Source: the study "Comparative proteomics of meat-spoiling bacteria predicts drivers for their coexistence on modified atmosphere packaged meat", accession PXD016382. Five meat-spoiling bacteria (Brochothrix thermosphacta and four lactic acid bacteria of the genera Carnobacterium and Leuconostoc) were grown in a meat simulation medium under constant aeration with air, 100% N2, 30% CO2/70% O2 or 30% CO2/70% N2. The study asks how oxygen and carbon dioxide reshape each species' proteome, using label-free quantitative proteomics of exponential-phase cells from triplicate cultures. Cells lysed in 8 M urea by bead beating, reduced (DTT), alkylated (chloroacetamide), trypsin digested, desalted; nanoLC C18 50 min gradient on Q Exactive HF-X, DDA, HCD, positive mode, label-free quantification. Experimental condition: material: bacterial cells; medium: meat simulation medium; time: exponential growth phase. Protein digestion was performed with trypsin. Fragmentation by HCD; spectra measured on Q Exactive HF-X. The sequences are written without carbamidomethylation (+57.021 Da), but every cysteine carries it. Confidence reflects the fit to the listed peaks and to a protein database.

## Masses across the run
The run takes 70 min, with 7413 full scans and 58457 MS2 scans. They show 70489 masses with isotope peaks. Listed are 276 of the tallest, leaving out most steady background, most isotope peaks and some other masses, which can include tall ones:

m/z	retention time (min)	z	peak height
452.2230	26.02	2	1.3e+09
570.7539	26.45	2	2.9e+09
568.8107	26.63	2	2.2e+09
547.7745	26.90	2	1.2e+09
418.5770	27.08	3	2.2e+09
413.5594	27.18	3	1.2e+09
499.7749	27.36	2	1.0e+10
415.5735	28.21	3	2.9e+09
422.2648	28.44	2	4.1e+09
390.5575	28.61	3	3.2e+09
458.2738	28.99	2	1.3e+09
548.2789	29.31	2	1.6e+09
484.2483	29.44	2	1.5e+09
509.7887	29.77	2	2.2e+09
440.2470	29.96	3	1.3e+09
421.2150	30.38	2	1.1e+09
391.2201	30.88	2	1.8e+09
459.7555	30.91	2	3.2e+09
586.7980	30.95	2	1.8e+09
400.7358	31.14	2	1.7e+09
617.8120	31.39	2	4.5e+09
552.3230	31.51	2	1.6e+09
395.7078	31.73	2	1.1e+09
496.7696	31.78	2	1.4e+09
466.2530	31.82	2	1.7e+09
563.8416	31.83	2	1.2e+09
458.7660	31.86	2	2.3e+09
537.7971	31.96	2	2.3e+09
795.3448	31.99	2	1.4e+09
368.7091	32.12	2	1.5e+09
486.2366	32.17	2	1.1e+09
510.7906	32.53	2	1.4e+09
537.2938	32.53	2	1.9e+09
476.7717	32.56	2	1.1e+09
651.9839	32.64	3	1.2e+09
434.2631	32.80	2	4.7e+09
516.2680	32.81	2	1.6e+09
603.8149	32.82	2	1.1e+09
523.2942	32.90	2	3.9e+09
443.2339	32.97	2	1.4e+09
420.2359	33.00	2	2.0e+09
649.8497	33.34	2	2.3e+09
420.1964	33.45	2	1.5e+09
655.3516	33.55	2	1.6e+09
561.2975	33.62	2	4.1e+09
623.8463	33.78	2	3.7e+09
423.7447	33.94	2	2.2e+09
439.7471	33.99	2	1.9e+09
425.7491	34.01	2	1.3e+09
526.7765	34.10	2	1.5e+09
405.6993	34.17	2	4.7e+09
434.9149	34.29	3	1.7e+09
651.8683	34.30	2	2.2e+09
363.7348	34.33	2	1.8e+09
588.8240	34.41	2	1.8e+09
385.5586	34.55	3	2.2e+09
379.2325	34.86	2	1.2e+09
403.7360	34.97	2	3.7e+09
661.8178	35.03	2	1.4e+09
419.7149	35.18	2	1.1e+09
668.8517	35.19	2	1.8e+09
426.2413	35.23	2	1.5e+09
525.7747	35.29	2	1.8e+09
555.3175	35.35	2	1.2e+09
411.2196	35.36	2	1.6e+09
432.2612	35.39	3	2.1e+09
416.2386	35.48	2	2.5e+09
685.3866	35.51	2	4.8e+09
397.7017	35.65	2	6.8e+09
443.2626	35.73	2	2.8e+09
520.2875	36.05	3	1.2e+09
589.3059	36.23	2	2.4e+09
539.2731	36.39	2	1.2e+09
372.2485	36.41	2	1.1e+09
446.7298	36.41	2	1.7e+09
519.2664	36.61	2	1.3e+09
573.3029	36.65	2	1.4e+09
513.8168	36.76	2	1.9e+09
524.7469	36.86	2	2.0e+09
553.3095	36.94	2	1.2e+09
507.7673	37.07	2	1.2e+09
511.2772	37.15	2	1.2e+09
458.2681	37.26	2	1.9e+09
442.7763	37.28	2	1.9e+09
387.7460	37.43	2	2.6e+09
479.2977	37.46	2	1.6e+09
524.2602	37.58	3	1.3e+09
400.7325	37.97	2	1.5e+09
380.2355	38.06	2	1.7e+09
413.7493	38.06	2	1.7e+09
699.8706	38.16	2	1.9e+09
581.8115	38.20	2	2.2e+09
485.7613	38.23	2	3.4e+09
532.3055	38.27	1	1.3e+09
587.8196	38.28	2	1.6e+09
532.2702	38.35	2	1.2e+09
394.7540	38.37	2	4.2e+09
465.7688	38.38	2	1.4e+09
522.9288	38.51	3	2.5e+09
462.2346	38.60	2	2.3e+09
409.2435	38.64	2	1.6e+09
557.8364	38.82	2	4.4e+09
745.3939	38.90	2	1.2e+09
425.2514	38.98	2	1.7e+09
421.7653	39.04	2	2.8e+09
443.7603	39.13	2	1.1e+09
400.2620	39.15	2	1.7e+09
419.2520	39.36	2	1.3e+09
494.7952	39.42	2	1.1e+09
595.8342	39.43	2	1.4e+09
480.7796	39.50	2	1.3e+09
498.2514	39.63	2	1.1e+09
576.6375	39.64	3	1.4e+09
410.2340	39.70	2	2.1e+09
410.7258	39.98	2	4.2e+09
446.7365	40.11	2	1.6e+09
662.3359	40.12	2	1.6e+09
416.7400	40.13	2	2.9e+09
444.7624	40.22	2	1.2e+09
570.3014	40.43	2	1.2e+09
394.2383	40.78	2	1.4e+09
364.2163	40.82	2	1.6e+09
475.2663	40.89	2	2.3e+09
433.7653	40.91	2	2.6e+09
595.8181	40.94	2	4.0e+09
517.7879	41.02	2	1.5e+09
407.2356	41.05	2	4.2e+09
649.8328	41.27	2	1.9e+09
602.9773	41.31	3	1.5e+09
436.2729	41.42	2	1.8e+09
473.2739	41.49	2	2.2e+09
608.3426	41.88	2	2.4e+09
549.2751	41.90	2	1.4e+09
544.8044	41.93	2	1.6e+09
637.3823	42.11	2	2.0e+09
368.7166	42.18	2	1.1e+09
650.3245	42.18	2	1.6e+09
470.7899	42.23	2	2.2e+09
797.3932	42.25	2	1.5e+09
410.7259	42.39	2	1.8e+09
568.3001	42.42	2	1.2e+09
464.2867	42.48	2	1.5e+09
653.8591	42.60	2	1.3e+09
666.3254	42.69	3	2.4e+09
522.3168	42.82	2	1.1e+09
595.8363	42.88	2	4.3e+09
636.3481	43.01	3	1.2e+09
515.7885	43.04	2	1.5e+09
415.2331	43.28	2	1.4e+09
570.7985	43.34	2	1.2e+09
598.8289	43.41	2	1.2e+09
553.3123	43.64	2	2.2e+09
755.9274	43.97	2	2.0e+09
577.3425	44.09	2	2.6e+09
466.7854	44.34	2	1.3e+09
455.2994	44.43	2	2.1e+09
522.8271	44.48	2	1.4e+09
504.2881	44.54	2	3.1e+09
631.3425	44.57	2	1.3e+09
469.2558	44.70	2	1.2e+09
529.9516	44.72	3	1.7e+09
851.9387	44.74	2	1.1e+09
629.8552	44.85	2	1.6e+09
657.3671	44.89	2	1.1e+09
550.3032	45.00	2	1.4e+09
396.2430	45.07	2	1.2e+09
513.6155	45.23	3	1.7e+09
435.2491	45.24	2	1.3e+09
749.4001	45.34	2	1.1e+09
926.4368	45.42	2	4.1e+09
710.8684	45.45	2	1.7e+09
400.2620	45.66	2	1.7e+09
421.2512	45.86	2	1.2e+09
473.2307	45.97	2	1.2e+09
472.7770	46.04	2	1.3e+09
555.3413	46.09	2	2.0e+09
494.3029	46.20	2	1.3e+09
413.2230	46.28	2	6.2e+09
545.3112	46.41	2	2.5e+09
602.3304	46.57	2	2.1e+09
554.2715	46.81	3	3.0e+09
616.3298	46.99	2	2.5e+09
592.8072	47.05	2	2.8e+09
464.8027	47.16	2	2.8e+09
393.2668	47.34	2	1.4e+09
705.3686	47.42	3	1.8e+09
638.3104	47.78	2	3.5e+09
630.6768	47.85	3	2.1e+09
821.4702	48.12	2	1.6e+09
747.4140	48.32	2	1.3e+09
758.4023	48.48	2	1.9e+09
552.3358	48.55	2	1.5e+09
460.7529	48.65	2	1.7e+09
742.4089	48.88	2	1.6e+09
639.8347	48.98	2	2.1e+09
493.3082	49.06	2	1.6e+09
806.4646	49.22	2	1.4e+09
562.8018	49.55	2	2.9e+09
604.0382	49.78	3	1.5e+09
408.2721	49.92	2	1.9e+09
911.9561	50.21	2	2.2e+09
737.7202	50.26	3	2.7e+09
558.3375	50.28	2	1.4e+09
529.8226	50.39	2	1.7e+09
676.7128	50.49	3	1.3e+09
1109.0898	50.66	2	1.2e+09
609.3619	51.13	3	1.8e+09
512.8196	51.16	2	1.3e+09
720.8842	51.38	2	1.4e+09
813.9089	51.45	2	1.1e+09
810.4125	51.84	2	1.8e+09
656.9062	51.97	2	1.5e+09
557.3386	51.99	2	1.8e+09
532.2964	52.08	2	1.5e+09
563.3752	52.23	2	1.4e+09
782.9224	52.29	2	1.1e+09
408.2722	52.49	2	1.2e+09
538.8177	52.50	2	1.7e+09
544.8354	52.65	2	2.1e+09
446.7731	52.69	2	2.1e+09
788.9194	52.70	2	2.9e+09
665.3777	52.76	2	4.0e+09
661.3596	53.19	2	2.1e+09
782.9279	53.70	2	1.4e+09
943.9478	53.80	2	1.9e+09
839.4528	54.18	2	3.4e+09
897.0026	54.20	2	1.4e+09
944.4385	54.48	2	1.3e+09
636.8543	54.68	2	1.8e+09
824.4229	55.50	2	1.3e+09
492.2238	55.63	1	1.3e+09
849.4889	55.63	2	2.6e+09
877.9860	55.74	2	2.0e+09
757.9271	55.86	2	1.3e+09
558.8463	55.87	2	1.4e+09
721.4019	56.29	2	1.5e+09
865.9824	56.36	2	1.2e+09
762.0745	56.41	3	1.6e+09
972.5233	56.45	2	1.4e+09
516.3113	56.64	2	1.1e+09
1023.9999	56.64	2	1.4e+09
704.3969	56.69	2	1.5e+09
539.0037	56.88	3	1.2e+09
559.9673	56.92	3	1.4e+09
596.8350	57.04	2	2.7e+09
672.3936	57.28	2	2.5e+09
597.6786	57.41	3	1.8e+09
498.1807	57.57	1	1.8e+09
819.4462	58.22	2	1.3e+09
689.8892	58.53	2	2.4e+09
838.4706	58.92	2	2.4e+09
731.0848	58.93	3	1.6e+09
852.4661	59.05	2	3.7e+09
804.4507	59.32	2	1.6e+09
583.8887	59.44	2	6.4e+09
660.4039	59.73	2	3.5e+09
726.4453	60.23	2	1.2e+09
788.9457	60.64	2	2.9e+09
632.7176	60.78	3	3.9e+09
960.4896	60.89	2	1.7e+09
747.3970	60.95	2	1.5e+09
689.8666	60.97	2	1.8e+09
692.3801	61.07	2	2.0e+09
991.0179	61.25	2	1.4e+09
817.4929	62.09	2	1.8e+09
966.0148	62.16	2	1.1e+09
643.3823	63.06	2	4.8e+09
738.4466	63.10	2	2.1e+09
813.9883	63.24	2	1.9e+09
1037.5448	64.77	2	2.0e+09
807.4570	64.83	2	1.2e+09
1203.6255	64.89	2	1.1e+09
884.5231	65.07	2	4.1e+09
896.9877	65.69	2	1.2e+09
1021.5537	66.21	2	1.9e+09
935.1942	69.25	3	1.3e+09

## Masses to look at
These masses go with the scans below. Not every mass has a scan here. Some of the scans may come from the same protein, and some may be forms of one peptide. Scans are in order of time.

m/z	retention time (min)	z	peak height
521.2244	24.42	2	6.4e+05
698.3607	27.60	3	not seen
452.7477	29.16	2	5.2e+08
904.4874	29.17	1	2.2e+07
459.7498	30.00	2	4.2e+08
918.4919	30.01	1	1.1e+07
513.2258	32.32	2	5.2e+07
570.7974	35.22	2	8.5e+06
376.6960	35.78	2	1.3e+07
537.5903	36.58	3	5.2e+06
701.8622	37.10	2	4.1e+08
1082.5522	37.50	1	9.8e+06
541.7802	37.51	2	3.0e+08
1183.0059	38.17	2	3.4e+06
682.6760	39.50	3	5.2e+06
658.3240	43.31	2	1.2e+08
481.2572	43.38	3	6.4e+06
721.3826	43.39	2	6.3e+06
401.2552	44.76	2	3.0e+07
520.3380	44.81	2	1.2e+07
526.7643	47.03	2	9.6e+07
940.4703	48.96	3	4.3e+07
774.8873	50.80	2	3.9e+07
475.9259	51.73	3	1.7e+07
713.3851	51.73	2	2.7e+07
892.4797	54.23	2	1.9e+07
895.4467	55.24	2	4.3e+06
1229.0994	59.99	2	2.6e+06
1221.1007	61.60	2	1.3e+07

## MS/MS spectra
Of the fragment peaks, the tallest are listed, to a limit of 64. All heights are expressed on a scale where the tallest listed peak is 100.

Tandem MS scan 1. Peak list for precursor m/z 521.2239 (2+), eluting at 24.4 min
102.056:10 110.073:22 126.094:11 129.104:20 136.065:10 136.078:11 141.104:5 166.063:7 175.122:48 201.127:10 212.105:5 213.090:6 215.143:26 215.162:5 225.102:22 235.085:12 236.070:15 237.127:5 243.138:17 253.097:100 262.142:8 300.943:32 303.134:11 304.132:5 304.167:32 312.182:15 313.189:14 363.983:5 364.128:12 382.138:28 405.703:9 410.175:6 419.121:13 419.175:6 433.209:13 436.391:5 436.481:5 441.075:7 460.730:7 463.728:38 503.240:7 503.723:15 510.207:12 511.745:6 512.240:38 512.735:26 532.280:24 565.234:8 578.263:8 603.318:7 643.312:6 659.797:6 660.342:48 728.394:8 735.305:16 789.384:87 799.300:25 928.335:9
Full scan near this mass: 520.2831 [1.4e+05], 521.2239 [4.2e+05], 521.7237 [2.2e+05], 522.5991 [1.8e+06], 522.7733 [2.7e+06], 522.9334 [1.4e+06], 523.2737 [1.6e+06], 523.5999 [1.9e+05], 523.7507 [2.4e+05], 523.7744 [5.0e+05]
Annotation:
y2: 262.14
y5: 565.23
y7: 799.30
y8: 928.34
b2: 243.14
y1-H2O: 129.10
y7-CH4SO: 735.31
a2: 215.14
imm(E): 102.06
Ranking:
- IESM[Oxidation]GMDDK | 85%
- another sequence or form | 15%
Source protein: Transcription termination/antitermination protein NusG (nusG, A0A1D2L4X2)

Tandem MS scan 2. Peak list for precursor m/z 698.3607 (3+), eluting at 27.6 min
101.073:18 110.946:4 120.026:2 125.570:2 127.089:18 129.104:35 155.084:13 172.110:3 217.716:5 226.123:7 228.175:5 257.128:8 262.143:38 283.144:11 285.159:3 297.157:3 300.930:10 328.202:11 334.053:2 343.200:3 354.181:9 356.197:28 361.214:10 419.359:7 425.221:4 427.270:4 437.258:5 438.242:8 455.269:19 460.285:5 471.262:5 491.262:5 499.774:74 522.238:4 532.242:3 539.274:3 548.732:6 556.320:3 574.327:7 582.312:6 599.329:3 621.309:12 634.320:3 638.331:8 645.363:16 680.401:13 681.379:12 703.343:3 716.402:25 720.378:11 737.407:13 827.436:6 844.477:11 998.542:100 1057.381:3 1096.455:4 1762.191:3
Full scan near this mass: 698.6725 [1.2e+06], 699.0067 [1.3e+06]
Annotation: -
Ranking: no confident match

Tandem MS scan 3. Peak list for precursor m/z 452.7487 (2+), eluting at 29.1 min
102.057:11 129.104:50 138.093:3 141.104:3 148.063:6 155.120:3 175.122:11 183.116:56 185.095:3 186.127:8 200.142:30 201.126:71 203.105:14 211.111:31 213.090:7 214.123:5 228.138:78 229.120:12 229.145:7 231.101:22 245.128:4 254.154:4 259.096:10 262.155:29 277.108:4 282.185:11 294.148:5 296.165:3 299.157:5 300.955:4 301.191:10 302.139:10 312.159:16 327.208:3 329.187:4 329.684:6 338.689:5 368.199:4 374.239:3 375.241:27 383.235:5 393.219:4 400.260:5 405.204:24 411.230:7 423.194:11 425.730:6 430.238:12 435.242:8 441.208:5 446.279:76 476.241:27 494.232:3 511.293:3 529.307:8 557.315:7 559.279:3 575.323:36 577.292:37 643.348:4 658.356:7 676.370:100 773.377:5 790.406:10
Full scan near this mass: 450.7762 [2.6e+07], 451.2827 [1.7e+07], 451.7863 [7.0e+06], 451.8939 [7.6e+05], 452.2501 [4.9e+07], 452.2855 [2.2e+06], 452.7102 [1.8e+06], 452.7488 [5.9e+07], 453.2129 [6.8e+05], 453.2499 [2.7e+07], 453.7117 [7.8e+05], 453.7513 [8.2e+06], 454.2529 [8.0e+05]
Annotation:
y1: 175.12
y2: 262.16
y3: 375.24
y4: 446.28
y5: 575.32
y6: 676.37
y6++: 338.69
b2: 229.12
y2-NH3: 245.13
y5-H2O: 557.32
y6-H2O: 658.36
y6-H2O++: 329.68
b2-H2O: 211.11
b3-H2O: 312.16
b4-H2O: 441.21
a1: 102.06
a2: 201.13
internal TE-CO: 203.11
internal TE-H2O: 213.09
internal TE: 231.10
internal TEA: 302.14
Ranking:
- EVTEAISR | 99%
Source protein: Tautomerase (ywhB, A0A1D2KNE5)

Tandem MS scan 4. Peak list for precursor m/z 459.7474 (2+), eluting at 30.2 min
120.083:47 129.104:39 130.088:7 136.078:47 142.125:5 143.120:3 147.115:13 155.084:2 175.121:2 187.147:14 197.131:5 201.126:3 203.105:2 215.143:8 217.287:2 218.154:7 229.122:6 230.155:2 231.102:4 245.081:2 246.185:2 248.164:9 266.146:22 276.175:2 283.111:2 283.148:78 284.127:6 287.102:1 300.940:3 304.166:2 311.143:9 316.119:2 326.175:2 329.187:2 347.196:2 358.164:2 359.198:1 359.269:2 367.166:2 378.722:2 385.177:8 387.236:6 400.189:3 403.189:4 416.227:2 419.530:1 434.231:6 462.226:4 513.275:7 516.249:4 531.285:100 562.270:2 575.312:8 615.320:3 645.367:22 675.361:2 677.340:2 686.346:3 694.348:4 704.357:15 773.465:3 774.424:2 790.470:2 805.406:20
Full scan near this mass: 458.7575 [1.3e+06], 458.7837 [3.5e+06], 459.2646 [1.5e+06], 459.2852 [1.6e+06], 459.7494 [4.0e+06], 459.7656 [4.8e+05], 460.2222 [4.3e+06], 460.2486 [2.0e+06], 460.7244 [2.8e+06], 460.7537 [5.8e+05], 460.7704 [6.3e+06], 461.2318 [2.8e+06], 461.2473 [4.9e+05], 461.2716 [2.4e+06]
Annotation:
y1: 147.12
y2: 218.15
y3: 347.20
y4: 462.23
y5: 575.31
y6: 704.36
y7: 805.41
b2: 215.14
y1-H2O: 129.10
y1-NH3: 130.09
y2-NH3: 201.13
y3-H2O: 329.19
y6-H2O: 686.35
b2-H2O: 197.13
b3-H2O: 326.18
a2: 187.15
Ranking:
- ITEIDEAK | 90%
Source protein: Transcription termination/antitermination protein NusG (nusG, A0A1D2L4X2)

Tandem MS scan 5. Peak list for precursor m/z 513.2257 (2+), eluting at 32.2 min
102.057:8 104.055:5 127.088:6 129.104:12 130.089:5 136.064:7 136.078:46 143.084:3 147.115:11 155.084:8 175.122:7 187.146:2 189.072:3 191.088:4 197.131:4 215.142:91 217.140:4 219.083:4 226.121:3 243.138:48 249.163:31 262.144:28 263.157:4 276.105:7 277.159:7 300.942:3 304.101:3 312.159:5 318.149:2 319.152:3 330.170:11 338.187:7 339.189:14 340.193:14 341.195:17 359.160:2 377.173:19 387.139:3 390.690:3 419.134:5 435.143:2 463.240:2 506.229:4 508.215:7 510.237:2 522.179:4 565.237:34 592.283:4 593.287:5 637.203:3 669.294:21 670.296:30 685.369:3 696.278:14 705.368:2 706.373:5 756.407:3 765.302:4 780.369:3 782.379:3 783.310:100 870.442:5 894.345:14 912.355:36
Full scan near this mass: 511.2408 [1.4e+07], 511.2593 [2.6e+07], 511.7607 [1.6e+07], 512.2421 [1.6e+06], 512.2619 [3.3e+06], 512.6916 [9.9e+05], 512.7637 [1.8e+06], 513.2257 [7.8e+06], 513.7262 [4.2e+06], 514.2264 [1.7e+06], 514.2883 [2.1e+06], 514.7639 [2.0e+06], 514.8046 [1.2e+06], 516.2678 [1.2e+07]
Relative to scan 1, this peptide measures about 16.00 Da lighter. Shared peaks include scan 1's b2, y2 and y5. Moved by the same mass: that scan's y7 to 783.31, y8 to 912.36.
Annotation:
y1: 147.12
y2: 262.14
y3: 377.17
y4: 508.22
y5: 565.24
y6: 696.28
y7: 783.31
y8: 912.36
b2: 243.14
b3: 330.17
y1-H2O: 129.10
y1-NH3: 130.09
y3-H2O: 359.16
y7-H2O: 765.30
y8-H2O: 894.35
b3-H2O: 312.16
a2: 215.14
internal MG: 189.07
internal SM-CO: 191.09
internal SM: 219.08
internal SMG: 276.11
internal GMD: 304.10
internal MGMD: 435.14
imm(E): 102.06
imm(M): 104.06
Ranking:
- IESMGMDDK | 99%
Source protein: Transcription termination/antitermination protein NusG (nusG, A0A1D2L4X2)

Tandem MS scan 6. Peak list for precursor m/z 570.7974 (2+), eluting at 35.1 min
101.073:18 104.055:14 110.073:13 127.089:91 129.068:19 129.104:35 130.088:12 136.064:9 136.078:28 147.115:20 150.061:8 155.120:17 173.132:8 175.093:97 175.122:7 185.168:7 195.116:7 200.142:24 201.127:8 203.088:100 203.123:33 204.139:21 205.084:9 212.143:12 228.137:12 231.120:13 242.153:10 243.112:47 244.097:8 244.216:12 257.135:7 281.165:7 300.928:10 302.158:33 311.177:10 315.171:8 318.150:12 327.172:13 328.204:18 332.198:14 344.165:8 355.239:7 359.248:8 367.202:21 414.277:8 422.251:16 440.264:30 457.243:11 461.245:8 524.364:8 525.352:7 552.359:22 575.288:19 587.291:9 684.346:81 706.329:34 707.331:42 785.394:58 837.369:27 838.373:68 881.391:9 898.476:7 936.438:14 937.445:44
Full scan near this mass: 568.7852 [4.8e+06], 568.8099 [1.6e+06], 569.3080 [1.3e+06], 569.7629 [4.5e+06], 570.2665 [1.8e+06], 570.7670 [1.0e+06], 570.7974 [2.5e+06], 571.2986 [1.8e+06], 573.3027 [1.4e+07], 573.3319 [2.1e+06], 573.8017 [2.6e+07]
Annotation:
y1: 147.12
y2: 204.14
y3: 367.20
y5: 587.29
y6: 684.35
y7: 785.39
y8: 898.48
b2: 129.07
b3: 243.11
b5: 457.24
b9: 937.45
y1-H2O: 129.10
y1-NH3: 130.09
a2: 101.07
internal PGY: 318.15
imm(Y): 136.08
Ranking:
- GANITPGYYGK | 99%
Source protein: 2-succinylbenzoate--CoA ligase (menE, A0A291KHQ6)
Probably mixed in: AMVMMNEQGK, 2+, precursor 569.77. Ions: b2 203.09, b3 302.16, y3 332.20, y4 461.25, y5 575.29, y6 706.33, y7 837.37, y8 936.44

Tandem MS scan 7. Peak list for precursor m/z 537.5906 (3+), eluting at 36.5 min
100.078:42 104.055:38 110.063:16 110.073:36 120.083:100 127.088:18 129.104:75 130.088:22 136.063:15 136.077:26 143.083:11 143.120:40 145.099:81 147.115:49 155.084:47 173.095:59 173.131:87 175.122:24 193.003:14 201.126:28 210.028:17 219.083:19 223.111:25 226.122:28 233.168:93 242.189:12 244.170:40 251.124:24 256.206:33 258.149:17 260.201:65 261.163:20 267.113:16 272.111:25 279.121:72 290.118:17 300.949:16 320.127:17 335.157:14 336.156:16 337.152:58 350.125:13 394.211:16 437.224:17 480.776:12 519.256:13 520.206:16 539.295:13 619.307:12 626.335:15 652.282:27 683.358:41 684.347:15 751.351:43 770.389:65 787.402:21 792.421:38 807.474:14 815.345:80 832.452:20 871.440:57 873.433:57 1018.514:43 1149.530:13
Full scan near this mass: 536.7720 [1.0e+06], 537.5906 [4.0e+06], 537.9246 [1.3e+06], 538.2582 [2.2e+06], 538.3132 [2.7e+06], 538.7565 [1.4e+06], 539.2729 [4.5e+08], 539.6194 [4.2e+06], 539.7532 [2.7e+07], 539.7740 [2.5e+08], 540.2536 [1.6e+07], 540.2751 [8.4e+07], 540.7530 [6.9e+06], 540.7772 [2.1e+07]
Annotation:
y1: 147.12
y2: 244.17
y6: 626.34
y7: 683.36
y8: 770.39
y9: 871.44
y10: 1018.51
b2: 173.10
y1-H2O: 129.10
y1-NH3: 130.09
b2-H2O: 155.08
b3-H2O: 226.12
a2: 145.10
internal SMM: 350.13
imm(M): 104.06
imm(H): 110.07
imm(F): 120.08
Ranking:
- ATASMMFTSGSTGHPK | 99%
Source protein: 2-succinylbenzoate--CoA ligase (menE, A0A291KHQ6)

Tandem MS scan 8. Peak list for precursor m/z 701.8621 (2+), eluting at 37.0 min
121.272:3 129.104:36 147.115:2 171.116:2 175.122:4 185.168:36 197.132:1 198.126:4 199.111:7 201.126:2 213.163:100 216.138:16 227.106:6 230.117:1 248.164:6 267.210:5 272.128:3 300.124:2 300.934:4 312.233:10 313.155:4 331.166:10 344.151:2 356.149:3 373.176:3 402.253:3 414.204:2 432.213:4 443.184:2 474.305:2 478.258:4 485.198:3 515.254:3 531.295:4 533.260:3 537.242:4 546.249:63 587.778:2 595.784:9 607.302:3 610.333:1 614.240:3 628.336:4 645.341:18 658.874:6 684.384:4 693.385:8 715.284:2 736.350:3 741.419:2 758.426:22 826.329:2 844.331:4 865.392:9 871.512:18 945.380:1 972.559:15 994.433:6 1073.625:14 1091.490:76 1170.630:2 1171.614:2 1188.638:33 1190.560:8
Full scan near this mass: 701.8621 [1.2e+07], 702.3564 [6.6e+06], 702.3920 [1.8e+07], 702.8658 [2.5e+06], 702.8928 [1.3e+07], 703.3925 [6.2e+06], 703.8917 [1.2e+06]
Annotation:
y1: 147.12
y2: 248.16
y4: 478.26
y5: 607.30
y6: 736.35
y7: 865.39
y8: 994.43
y9: 1091.49
y9++: 546.25
y10: 1190.56
y10++: 595.78
b2: 213.16
b3: 312.23
y1-H2O: 129.10
y9-H2O++: 537.24
a2: 185.17
internal VP: 197.13
internal PE-CO: 199.11
internal PE: 227.11
internal PEE: 356.15
internal PEEE: 485.20
internal PEEEE: 614.24
internal PEEEET: 715.28
Ranking:
- VLVPEEEETETK | 99%
Source protein: Transcription termination/antitermination protein NusG (nusG, A0A1D2L4X2)

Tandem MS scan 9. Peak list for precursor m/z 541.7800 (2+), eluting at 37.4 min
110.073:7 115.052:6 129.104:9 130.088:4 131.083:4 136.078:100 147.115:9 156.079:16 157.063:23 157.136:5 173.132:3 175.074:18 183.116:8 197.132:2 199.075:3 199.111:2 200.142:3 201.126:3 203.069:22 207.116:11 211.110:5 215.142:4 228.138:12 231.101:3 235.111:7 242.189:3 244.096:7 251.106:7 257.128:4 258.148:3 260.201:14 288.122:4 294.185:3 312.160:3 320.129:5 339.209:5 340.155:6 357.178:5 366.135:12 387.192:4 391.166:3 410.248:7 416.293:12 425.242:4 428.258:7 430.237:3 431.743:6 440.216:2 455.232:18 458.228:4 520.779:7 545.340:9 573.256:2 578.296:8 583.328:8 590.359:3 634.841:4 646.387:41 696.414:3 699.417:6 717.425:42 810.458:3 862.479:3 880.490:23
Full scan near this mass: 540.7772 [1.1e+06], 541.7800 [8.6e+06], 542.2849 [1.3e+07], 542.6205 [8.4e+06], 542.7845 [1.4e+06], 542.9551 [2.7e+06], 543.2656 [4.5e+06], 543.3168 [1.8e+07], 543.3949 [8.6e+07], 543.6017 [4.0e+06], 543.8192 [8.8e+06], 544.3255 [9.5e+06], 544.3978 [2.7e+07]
Annotation:
y1: 147.12
y2: 260.20
y4: 416.29
y5: 545.34
y6: 646.39
y7: 717.43
y8: 880.49
b2: 203.07
b3: 366.14
y1-H2O: 129.10
y1-NH3: 130.09
y2-H2O: 242.19
y7-H2O: 699.42
y8-H2O: 862.48
y8-H2O++: 431.74
a2: 175.07
internal YA-CO: 207.12
internal TE: 231.10
internal YA: 235.11
internal TEG: 288.12
internal TEGV: 387.19
imm(Y): 136.08
Ranking:
- SDYATEGVLK | 99%
Source protein: Tautomerase (ywhB, A0A1D2KNE5)

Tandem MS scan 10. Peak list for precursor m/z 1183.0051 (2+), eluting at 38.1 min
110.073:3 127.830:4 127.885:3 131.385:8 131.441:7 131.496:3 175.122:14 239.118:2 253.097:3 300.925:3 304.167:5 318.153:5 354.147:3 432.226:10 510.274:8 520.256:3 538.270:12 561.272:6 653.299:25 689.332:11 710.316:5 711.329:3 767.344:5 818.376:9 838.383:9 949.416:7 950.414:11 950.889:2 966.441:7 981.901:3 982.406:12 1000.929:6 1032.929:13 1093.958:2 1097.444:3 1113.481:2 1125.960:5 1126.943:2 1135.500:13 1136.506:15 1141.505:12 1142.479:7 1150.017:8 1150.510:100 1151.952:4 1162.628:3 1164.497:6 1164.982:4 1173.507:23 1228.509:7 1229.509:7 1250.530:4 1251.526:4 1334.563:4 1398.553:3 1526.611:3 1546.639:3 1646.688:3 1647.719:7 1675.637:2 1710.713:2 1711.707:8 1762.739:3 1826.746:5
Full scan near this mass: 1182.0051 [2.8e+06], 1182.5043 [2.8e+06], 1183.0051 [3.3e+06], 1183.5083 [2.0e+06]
Annotation:
y1: 175.12
y2: 304.17
y3: 432.23
y4: 561.27
y5: 689.33
b5: 538.27
b6: 653.30
b7: 710.32
b8: 767.34
b9: 838.38
b10: 966.44
b11: 1113.48
b12: 1228.51
b5-H2O: 520.26
b10-NH3: 949.42
a5: 510.27
internal THD: 354.15
imm(H): 110.07
b12 13C: 1229.51
Ranking:
- IGETHDGGAQM[Oxidation]DWM[Oxidation]DQEQER | 90%
Source protein: Elongation factor G (fusA, A0AAW9K0V5, Carnobacterium maltaromaticum)

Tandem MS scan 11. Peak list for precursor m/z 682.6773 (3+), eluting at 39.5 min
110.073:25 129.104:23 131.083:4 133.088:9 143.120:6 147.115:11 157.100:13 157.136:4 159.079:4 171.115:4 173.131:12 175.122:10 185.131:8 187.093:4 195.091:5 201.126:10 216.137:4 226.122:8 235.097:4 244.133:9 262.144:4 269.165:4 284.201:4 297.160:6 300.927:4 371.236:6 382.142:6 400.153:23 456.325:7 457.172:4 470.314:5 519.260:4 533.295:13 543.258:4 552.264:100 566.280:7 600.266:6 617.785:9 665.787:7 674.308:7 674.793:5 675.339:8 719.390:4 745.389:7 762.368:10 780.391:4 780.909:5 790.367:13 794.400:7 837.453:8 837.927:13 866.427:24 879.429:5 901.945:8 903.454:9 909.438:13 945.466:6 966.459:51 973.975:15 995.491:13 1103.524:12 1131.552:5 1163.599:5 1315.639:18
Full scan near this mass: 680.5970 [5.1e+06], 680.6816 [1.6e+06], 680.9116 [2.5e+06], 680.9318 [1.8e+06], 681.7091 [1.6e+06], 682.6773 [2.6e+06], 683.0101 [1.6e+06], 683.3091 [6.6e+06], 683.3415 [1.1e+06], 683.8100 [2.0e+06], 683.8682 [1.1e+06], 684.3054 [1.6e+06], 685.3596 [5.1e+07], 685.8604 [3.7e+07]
Annotation:
y1: 175.12
y5: 675.34
y6: 790.37
y7: 903.45
y9: 1131.55
y9++: 566.28
y11: 1315.64
y14++: 794.40
y16++: 866.43
y17++: 901.95
y18++: 945.47
y19++: 973.98
b2: 157.10
b3: 244.13
b3-H2O: 226.12
b4-H2O: 297.16
b12-NH3: 995.49
a2: 129.10
a3: 216.14
Ranking:
- VGSAGSGSKPSPMLDEEIER | 99%
Source protein: Transcription termination/antitermination protein NusG (nusG, A0A1D2L4X2)

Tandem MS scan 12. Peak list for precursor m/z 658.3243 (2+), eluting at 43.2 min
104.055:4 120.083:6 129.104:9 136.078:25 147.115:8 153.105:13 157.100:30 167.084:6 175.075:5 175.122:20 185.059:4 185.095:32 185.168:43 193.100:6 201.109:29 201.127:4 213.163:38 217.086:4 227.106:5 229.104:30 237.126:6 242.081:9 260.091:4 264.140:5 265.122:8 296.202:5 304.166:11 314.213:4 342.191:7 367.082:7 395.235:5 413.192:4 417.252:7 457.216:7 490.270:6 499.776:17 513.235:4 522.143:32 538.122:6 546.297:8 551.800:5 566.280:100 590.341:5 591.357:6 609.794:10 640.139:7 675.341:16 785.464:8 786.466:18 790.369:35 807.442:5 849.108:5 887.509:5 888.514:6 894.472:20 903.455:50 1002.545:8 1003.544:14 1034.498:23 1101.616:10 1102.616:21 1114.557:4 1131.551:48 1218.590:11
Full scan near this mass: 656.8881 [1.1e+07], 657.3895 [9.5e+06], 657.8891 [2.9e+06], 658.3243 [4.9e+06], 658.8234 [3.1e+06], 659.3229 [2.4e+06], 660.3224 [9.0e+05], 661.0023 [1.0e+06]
Compared with scan 11, the neutral mass is about 730.38 Da lighter. Recurring here: scan 11's y1, y5, y6, y7, y9 and y9++.
Annotation:
y1: 175.12
y2: 304.17
y3: 417.25
y4: 546.30
y5: 675.34
y6: 790.37
y7: 903.46
y8: 1034.50
y9: 1131.55
y9++: 566.28
y10: 1218.59
y10++: 609.79
b2: 185.10
b4: 413.19
b2-H2O: 167.08
b3-H2O: 264.14
a2: 157.10
internal PM-CO: 201.11
internal PM: 229.10
internal PML: 342.19
internal PMLD: 457.22
imm(M): 104.06
Ranking:
- PSPMLDEEIER | 99%
Source protein: Transcription termination/antitermination protein NusG (nusG, A0A1D2L4X2)

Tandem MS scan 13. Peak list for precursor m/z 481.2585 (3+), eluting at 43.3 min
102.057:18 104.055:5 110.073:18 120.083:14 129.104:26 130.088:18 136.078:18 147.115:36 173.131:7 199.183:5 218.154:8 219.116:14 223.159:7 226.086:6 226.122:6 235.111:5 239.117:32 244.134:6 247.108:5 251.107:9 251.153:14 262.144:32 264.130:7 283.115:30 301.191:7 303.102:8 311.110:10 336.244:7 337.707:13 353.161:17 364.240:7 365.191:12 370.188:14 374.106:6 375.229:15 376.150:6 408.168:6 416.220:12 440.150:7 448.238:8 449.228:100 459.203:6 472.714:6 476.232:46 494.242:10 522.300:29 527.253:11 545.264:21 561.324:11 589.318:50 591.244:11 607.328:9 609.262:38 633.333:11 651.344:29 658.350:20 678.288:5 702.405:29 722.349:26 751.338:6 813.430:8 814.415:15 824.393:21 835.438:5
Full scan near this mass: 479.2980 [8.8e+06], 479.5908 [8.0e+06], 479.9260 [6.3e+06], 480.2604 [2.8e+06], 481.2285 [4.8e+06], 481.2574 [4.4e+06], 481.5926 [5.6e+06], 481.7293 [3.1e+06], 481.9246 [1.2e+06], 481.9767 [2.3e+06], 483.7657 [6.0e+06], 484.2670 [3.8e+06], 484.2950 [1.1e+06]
Annotation:
y1: 147.12
y2: 218.15
y3: 365.19
y5: 609.26
y6: 722.35
y7: 835.44
b4: 494.24
b5: 607.33
y1-H2O: 129.10
y1-NH3: 130.09
y3-CH4SO: 301.19
y4-CH4SO: 416.22
y5-CH4SO: 545.26
y6-CH4SO: 658.35
y6-NH3++: 353.16
b2-H2O: 226.09
b4-H2O: 476.23
b5-H2O: 589.32
b6-H2O: 702.41
a1: 102.06
internal IHI: 364.24
imm(M): 104.06
imm(H): 110.07
Ranking:
- ENIHIILEDM[Oxidation]AK | 99%
Source protein: Tautomerase (ywhB, A0A1D2KNE5)
Probably mixed in: M[Oxidation]YEFLDK, 2+, precursor 481.23. Ions: y2 262.14, b2 311.11, y3 375.23, y4 522.30, y5 651.34, y6 814.42

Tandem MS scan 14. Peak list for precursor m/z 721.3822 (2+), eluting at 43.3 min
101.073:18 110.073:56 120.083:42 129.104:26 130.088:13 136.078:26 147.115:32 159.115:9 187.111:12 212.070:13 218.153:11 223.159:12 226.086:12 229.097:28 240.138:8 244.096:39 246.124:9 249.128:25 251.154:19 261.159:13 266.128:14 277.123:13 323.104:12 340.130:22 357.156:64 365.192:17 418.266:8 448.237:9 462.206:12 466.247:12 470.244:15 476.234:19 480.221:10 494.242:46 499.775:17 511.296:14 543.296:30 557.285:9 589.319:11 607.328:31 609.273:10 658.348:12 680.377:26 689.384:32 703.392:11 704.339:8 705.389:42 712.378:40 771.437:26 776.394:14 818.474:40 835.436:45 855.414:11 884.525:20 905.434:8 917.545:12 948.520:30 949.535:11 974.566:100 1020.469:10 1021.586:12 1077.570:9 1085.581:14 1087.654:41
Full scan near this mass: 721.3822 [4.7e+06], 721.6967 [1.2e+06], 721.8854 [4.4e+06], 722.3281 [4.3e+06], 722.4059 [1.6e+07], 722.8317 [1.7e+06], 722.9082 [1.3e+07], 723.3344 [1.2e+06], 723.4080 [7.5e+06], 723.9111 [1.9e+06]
The same neutral mass as scan 13, in a different charge state and at about the same time. The peaks in common include that scan's b4, b5, y1, y2, y3 and y7.
Annotation:
y1: 147.12
y2: 218.15
y3: 365.19
y4: 480.22
y7: 835.44
y8: 948.52
y9: 1085.58
y9++: 543.30
b2: 244.10
b4: 494.24
b5: 607.33
b9: 1077.57
y1-H2O: 129.10
y1-NH3: 130.09
y4-H2O: 462.21
y6-CH4SO: 658.35
y6-H2O: 704.34
y7-CH4SO: 771.44
y8-CH4SO: 884.53
y8-NH3++: 466.25
y9-CH4SO: 1021.59
y9-CH4SO++: 511.30
b2-H2O: 226.09
b4-H2O: 476.23
b5-H2O: 589.32
b6-NH3: 703.39
precursor-CH4SO++: 689.38
precursor-H2O++: 712.38
imm(H): 110.07
Ranking:
- ENIHIILEDM[Oxidation]AK | 99%
Source protein: Tautomerase (ywhB, A0A1D2KNE5)

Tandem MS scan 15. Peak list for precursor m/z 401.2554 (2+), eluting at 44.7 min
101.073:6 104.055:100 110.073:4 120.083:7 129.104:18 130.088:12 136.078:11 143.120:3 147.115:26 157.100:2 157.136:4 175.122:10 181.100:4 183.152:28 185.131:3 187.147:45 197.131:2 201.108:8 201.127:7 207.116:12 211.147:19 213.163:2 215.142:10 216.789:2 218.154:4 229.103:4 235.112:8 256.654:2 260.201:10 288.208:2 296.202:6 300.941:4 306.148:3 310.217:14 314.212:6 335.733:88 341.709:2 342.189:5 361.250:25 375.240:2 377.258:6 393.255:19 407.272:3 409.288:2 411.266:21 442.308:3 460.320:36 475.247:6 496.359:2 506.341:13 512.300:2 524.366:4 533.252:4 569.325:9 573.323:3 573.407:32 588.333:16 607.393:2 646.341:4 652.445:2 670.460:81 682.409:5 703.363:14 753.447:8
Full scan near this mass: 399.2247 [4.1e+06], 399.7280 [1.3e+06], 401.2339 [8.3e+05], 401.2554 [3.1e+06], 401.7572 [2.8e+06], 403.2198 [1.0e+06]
Annotation:
y1: 147.12
y2: 260.20
y3: 361.25
y4: 460.32
y5: 573.41
y6: 670.46
y6++: 335.73
b2: 229.10
b3: 342.19
y1-H2O: 129.10
y1-NH3: 130.09
y4-H2O: 442.31
y6-H2O: 652.45
a2: 201.11
internal PI-CO: 183.15
internal VT: 201.13
internal PI: 211.15
internal IV: 213.16
internal IVT-H2O: 296.20
internal PIV: 310.22
internal IVT: 314.21
internal PIVT: 411.27
imm(M): 104.06
Ranking:
- MPIVTIK | 99%
Source protein: Tautomerase (ywhB, A0A1D2KNE5)
Probably mixed in: TLAYALGHLSR, 3+, precursor 401.23. Ions: y1 175.12, b2 215.14, y3 375.24, y4 512.30, y5 569.33, y6 682.41, y7 753.45

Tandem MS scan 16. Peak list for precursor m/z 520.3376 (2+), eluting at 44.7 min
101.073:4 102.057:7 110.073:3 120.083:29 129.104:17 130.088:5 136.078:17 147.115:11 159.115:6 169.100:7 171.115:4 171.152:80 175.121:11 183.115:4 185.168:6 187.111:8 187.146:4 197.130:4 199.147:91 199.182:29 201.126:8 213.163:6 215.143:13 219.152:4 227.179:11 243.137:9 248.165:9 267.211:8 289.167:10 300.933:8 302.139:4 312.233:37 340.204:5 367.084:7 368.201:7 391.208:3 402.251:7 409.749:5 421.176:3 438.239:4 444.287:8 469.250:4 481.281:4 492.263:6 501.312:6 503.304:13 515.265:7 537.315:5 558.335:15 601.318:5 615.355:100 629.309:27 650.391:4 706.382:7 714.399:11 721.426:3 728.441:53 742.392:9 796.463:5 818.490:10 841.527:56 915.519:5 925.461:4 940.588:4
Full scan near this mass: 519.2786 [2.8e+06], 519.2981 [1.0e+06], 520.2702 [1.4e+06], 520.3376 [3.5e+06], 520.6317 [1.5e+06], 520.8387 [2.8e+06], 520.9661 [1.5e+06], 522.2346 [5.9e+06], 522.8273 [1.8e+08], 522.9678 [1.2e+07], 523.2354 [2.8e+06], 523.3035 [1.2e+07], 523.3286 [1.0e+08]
Annotation:
y1: 147.12
y2: 248.17
y4: 444.29
y5: 501.31
y6: 558.34
y7: 615.36
y8: 728.44
y9: 841.53
y10: 940.59
b2: 199.15
b3: 312.23
y1-H2O: 129.10
y1-NH3: 130.09
a2: 171.15
internal LG: 171.12
internal VT-H2O: 183.12
internal VL-CO: 185.17
internal PV: 197.13
internal LL-CO: 199.18
internal VT: 201.13
internal VL: 213.16
internal LL: 227.18
Ranking:
- VVLLGGGPVTK | 99%
Source protein: 2-succinylbenzoate--CoA ligase (menE, A0A291KHQ6)

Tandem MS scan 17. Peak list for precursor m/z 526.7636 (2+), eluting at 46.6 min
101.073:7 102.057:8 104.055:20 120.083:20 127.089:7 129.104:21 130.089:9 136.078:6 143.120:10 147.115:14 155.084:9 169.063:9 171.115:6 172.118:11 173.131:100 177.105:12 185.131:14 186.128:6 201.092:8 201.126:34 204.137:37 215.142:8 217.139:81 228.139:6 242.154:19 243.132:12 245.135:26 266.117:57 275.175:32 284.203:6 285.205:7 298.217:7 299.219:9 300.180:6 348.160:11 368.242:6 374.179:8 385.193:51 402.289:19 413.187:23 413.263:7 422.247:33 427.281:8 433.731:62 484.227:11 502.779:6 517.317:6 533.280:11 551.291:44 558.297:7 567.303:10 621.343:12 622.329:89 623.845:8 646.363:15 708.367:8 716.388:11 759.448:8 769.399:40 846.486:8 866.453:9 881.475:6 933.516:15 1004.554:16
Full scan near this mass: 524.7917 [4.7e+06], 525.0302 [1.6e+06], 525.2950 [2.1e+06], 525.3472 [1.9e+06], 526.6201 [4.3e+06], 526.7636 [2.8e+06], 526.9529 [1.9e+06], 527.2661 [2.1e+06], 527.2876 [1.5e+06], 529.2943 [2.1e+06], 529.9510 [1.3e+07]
Annotation:
y1: 147.12
y2: 204.14
y3: 275.18
y4: 422.25
y5: 551.29
y6: 622.33
y7: 769.40
y8: 866.45
y8++: 433.73
y1-H2O: 129.10
y1-NH3: 130.09
y2-H2O: 186.13
y5-H2O: 533.28
b2-H2O: 169.06
b3-H2O: 266.12
b4-H2O: 413.19
b5-H2O: 484.23
a1: 102.06
internal GP-CO: 127.09
internal GP: 155.08
internal AE: 201.09
internal PF-CO: 217.14
internal PF: 245.14
internal FAE: 348.16
imm(F): 120.08
Ranking:
- EGPFAEFAGK | 99%
Source protein: Transcription termination/antitermination protein NusG (nusG, A0A1D2L4X2)

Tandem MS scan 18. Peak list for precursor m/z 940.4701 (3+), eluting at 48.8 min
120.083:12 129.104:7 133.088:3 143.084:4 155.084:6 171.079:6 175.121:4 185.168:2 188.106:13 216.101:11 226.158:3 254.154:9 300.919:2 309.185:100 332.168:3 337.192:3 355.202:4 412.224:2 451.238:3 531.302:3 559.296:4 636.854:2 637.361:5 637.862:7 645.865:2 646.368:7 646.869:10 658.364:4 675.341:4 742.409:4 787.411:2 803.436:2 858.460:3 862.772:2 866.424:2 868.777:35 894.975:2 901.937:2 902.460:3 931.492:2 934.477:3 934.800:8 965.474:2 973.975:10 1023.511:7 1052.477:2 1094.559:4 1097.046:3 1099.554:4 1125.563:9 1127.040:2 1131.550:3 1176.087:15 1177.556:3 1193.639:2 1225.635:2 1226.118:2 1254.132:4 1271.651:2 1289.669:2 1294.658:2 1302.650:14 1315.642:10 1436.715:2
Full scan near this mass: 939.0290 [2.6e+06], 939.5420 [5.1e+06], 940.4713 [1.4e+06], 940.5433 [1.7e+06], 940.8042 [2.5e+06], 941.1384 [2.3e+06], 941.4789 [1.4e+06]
Against scan 11, the neutral mass is about 773.38 Da heavier. Shared peaks include scan 11's y1, y5, y9, y11, y16++ and y19++.
Annotation:
y1: 175.12
y5: 675.34
y9: 1131.55
y11: 1315.64
y16++: 866.42
y19++: 973.98
y20++: 1023.51
y21++: 1097.05
y22++: 1125.56
y23++: 1176.09
y25++: 1254.13
y26++: 1302.65
y26+++: 868.78
y27+++: 902.46
b2: 216.10
b5-H2O: 451.24
a2: 188.11
precursor-NH3+++: 934.80
internal PGV: 254.15
internal TPGV: 355.20
internal PGVTG: 412.22
internal PGVTGF: 559.30
imm(F): 120.08
Ranking:
- NTPGVTGFVGSAGSGSKPSPMLDEEIER | 90%
Source protein: Transcription termination/antitermination protein NusG (nusG, A0A1D2L4X2)

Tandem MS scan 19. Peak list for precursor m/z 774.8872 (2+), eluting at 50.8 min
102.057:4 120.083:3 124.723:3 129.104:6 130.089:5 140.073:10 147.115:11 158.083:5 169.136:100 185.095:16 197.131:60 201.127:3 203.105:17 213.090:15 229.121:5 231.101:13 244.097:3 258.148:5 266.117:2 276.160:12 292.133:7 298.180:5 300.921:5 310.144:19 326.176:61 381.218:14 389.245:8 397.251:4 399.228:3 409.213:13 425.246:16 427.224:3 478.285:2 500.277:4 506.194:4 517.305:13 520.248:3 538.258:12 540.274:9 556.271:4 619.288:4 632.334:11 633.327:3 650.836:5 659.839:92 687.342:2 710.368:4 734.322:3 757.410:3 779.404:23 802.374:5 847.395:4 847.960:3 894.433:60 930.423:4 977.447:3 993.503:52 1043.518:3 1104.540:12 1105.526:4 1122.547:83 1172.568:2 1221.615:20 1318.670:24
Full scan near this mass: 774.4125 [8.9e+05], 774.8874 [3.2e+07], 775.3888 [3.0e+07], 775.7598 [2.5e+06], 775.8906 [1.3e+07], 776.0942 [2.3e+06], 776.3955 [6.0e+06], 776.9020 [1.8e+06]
Annotation:
y1: 147.12
y2: 276.16
y3: 389.25
y4: 517.31
y5: 632.33
y6: 779.40
y7: 894.43
y8: 993.50
y9: 1122.55
y10: 1221.62
y11: 1318.67
y11++: 659.84
y12++: 710.37
b2: 231.10
b4: 427.22
b5: 556.27
y1-H2O: 129.10
y1-NH3: 130.09
y2-H2O: 258.15
y4-NH3: 500.28
y9-H2O: 1104.54
y9-NH3: 1105.53
y11-H2O++: 650.84
b2-H2O: 213.09
b3-H2O: 310.14
b4-H2O: 409.21
b5-H2O: 538.26
a1: 102.06
a2: 203.11
a4: 399.23
internal PV-CO: 169.14
internal PV: 197.13
internal VE-CO: 201.13
internal VE: 229.12
internal DQ: 244.10
internal TPV: 298.18
internal PVE: 326.18
internal PVEV: 425.25
internal DFDQ: 506.19
internal PVEVD: 540.27
internal PVEVDF: 687.34
imm(F): 120.08
Ranking:
- ETPVEVDFDQIEK | 99%
Source protein: Transcription termination/antitermination protein NusG (nusG, A0A1D2L4X2)

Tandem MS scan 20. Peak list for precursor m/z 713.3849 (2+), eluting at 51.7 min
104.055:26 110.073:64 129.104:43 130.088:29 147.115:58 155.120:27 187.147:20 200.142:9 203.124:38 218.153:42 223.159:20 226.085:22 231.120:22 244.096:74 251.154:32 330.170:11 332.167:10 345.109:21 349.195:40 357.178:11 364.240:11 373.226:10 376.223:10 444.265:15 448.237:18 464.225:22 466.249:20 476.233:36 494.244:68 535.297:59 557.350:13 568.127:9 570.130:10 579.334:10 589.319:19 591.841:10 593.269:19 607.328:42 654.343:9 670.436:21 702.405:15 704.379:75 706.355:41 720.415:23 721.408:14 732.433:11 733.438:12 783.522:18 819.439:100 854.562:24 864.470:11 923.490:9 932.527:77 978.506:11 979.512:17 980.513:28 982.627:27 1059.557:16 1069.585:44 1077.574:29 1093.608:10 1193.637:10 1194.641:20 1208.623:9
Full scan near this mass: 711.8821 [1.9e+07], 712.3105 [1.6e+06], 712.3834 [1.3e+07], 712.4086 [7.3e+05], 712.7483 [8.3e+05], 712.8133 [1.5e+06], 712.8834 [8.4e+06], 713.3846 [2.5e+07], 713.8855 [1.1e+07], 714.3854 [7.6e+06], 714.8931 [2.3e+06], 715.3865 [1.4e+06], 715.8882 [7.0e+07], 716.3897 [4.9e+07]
Relative to scan 14, the neutral mass is about 15.99 Da lighter. Recurring here: that scan's b2, b4, b5, b9, y1 and y2. Shifted by that mass: that scan's y3 to 349.20, y4 to 464.23, y7 to 819.44, y8 to 932.53, y9 to 1069.59.
Annotation:
y1: 147.12
y2: 218.15
y3: 349.20
y4: 464.23
y5: 593.27
y6: 706.36
y7: 819.44
y8: 932.53
y9: 1069.59
y9++: 535.30
y10++: 591.84
b2: 244.10
b3: 357.18
b4: 494.24
b5: 607.33
b6: 720.42
b9: 1077.57
b10: 1208.62
y1-H2O: 129.10
y1-NH3: 130.09
y2-H2O: 200.14
y3-NH3: 332.17
b2-H2O: 226.09
b4-H2O: 476.23
b5-H2O: 589.32
b6-H2O: 702.41
b9-H2O: 1059.56
a4: 466.25
a5: 579.33
precursor-H2O++: 704.38
internal IH-CO: 223.16
internal IH: 251.15
internal IHI: 364.24
imm(M): 104.06
imm(H): 110.07
Ranking:
- ENIHIILEDMAK | 99%
Source protein: Tautomerase (ywhB, A0A1D2KNE5)

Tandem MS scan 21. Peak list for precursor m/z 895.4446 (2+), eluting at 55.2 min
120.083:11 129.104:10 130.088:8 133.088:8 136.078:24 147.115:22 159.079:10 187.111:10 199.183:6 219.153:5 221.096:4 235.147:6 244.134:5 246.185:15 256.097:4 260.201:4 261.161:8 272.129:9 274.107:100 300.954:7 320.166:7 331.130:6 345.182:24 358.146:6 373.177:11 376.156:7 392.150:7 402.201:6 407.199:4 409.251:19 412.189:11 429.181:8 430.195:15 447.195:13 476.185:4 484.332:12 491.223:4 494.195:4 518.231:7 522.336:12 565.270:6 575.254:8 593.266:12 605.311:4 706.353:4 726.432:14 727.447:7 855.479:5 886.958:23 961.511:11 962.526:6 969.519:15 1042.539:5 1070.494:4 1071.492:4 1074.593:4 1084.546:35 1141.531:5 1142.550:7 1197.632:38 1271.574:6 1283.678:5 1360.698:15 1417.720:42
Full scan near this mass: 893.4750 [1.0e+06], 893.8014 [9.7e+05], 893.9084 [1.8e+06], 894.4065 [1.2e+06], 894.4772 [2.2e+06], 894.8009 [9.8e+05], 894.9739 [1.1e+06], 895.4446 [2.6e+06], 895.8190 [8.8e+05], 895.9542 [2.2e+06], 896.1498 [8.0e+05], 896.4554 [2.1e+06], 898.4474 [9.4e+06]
Annotation:
y1: 147.12
y2: 246.19
y3: 409.25
y4: 522.34
y6: 726.43
y7: 855.48
y8: 969.52
y9: 1084.55
y10: 1197.63
y11: 1360.70
y12: 1417.72
b2: 159.08
b3: 274.11
b4: 373.18
b5: 430.20
b6: 593.27
b7: 706.35
y1-H2O: 129.10
y1-NH3: 130.09
b3-H2O: 256.10
b5-H2O: 412.19
b6-H2O: 575.25
a4: 345.18
a5: 402.20
a6: 565.27
internal GY: 221.10
internal GDV: 272.13
internal VGY: 320.17
imm(F): 120.08
imm(Y): 136.08
Ranking:
- TGDVGYLDNEGFLYVK | 90%
Source protein: 2-succinylbenzoate--CoA ligase (menE, A0A291KHQ6)

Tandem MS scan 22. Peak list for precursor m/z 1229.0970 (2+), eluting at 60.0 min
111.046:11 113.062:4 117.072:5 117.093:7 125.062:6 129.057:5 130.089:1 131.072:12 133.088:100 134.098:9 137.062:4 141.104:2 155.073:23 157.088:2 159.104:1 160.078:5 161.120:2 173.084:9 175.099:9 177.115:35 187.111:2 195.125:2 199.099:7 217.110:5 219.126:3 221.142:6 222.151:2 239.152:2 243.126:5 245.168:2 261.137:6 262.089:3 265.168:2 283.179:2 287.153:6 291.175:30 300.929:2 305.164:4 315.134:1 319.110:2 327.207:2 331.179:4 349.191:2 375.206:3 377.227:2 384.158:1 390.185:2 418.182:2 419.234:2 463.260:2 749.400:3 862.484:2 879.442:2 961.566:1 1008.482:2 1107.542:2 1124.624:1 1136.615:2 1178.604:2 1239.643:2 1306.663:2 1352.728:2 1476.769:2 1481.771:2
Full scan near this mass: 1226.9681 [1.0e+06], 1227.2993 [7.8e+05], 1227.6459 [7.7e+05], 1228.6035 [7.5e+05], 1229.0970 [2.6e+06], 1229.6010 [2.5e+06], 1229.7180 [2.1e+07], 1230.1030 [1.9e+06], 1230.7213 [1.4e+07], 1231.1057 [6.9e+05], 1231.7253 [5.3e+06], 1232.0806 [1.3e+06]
Annotation:
y3: 377.23
y7: 749.40
y8: 862.48
y9: 961.57
y10: 1124.62
y11: 1239.64
y12: 1352.73
y13: 1481.77
b2: 262.09
b3: 319.11
b4: 418.18
y1-NH3: 130.09
a4: 390.19
Ranking:
- NM[Oxidation]GVEDNTVELDYVLGDTVMVK | 90%
Source protein: Transcription termination/antitermination protein NusG (nusG, A0A1D2L4X2)

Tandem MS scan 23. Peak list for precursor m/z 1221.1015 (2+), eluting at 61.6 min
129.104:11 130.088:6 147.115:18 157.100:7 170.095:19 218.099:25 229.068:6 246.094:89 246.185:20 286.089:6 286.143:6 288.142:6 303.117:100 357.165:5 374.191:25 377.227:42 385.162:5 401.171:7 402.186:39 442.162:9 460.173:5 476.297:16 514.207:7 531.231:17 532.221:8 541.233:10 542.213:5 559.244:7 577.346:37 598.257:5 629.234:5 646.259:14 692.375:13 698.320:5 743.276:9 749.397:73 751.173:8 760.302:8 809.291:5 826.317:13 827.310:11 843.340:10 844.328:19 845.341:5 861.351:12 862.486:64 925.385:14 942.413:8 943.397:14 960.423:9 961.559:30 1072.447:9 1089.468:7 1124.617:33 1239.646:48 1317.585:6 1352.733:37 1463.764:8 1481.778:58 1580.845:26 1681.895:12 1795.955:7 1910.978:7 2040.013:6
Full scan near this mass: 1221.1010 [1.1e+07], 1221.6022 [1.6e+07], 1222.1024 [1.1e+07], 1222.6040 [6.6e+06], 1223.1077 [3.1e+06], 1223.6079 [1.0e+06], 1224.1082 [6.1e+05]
Against scan 22, this peptide measures about 15.99 Da lighter. The peaks in common include that scan's y3, y7, y8, y9, y10, y11, y12 and y13. Shifted by that mass: that scan's b2 to 246.09, b3 to 303.12, b4 to 402.19.
Annotation:
y1: 147.12
y2: 246.19
y3: 377.23
y4: 476.30
y5: 577.35
y6: 692.38
y7: 749.40
y8: 862.49
y9: 961.56
y10: 1124.62
y11: 1239.65
y12: 1352.73
y13: 1481.78
y14: 1580.85
y15: 1681.90
y16: 1795.96
y17: 1910.98
y18: 2040.01
b2: 246.09
b3: 303.12
b4: 402.19
b5: 531.23
b6: 646.26
b7: 760.30
b8: 861.35
b9: 960.42
b10: 1089.47
b12: 1317.59
y1-H2O: 129.10
y1-NH3: 130.09
y13-H2O: 1463.76
b2-NH3: 229.07
b3-NH3: 286.09
b4-NH3: 385.16
b5-NH3: 514.21
b6-NH3: 629.23
b7-NH3: 743.28
b8-H2O: 843.34
b8-NH3: 844.33
b9-H2O: 942.41
b9-NH3: 943.40
b10-NH3: 1072.45
a2: 218.10
a4: 374.19
internal GV: 157.10
internal GVE: 286.14
internal MGV: 288.14
internal GVED: 401.17
internal EDNT: 460.17
Ranking:
- NMGVEDNTVELDYVLGDTVMVK | 99%
Source protein: Transcription termination/antitermination protein NusG (nusG, A0A1D2L4X2)

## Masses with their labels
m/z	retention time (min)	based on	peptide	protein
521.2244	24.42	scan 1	IESM[Oxidation]GMDDK	nusG
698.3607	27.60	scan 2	unknown	-
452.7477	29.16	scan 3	EVTEAISR	ywhB
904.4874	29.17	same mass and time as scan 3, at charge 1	EVTEAISR	ywhB
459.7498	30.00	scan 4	ITEIDEAK	nusG
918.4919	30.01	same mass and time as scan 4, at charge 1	ITEIDEAK	nusG
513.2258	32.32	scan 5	IESMGMDDK	nusG
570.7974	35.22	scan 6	GANITPGYYGK	menE
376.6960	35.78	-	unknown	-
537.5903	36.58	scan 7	ATASMMFTSGSTGHPK	menE
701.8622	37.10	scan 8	VLVPEEEETETK	nusG
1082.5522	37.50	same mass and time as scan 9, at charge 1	SDYATEGVLK	ywhB
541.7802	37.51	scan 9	SDYATEGVLK	ywhB
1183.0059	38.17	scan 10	IGETHDGGAQM[Oxidation]DWM[Oxidation]DQEQER	fusA
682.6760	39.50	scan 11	VGSAGSGSKPSPMLDEEIER	nusG
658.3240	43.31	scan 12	PSPMLDEEIER	nusG
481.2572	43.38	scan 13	ENIHIILEDM[Oxidation]AK	ywhB
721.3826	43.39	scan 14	ENIHIILEDM[Oxidation]AK	ywhB
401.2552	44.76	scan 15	MPIVTIK	ywhB
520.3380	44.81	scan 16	VVLLGGGPVTK	menE
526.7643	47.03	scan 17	EGPFAEFAGK	nusG
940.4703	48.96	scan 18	NTPGVTGFVGSAGSGSKPSPMLDEEIER	nusG
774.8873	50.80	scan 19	ETPVEVDFDQIEK	nusG
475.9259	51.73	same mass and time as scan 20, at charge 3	ENIHIILEDMAK	ywhB
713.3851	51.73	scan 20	ENIHIILEDMAK	ywhB
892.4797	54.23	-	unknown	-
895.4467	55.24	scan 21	TGDVGYLDNEGFLYVK	menE
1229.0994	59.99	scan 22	NM[Oxidation]GVEDNTVELDYVLGDTVMVK	nusG
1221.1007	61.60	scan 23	NMGVEDNTVELDYVLGDTVMVK	nusG

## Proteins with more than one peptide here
- Scans 1, 4, 5, 8, 11, 12, 17, 18, 19, 22 and 23: 9 peptides of Transcription termination/antitermination protein NusG (nusG, A0A1D2L4X2). These scans cover residues 26-34, 38-49, 81-108, 112-151 and 164-176 of its 177 residues.
- Scans 3, 9, 13, 14, 15 and 20: 4 peptides of Tautomerase (ywhB, A0A1D2KNE5). These scans cover residues 1-7, 23-30 and 37-58 of its 61 residues.
- Scans 6, 7, 16 and 21: 4 peptides of 2-succinylbenzoate--CoA ligase (menE, A0A291KHQ6). These scans cover residues 145-160, 262-272, 341-351 and 363-378 of its 478 residues.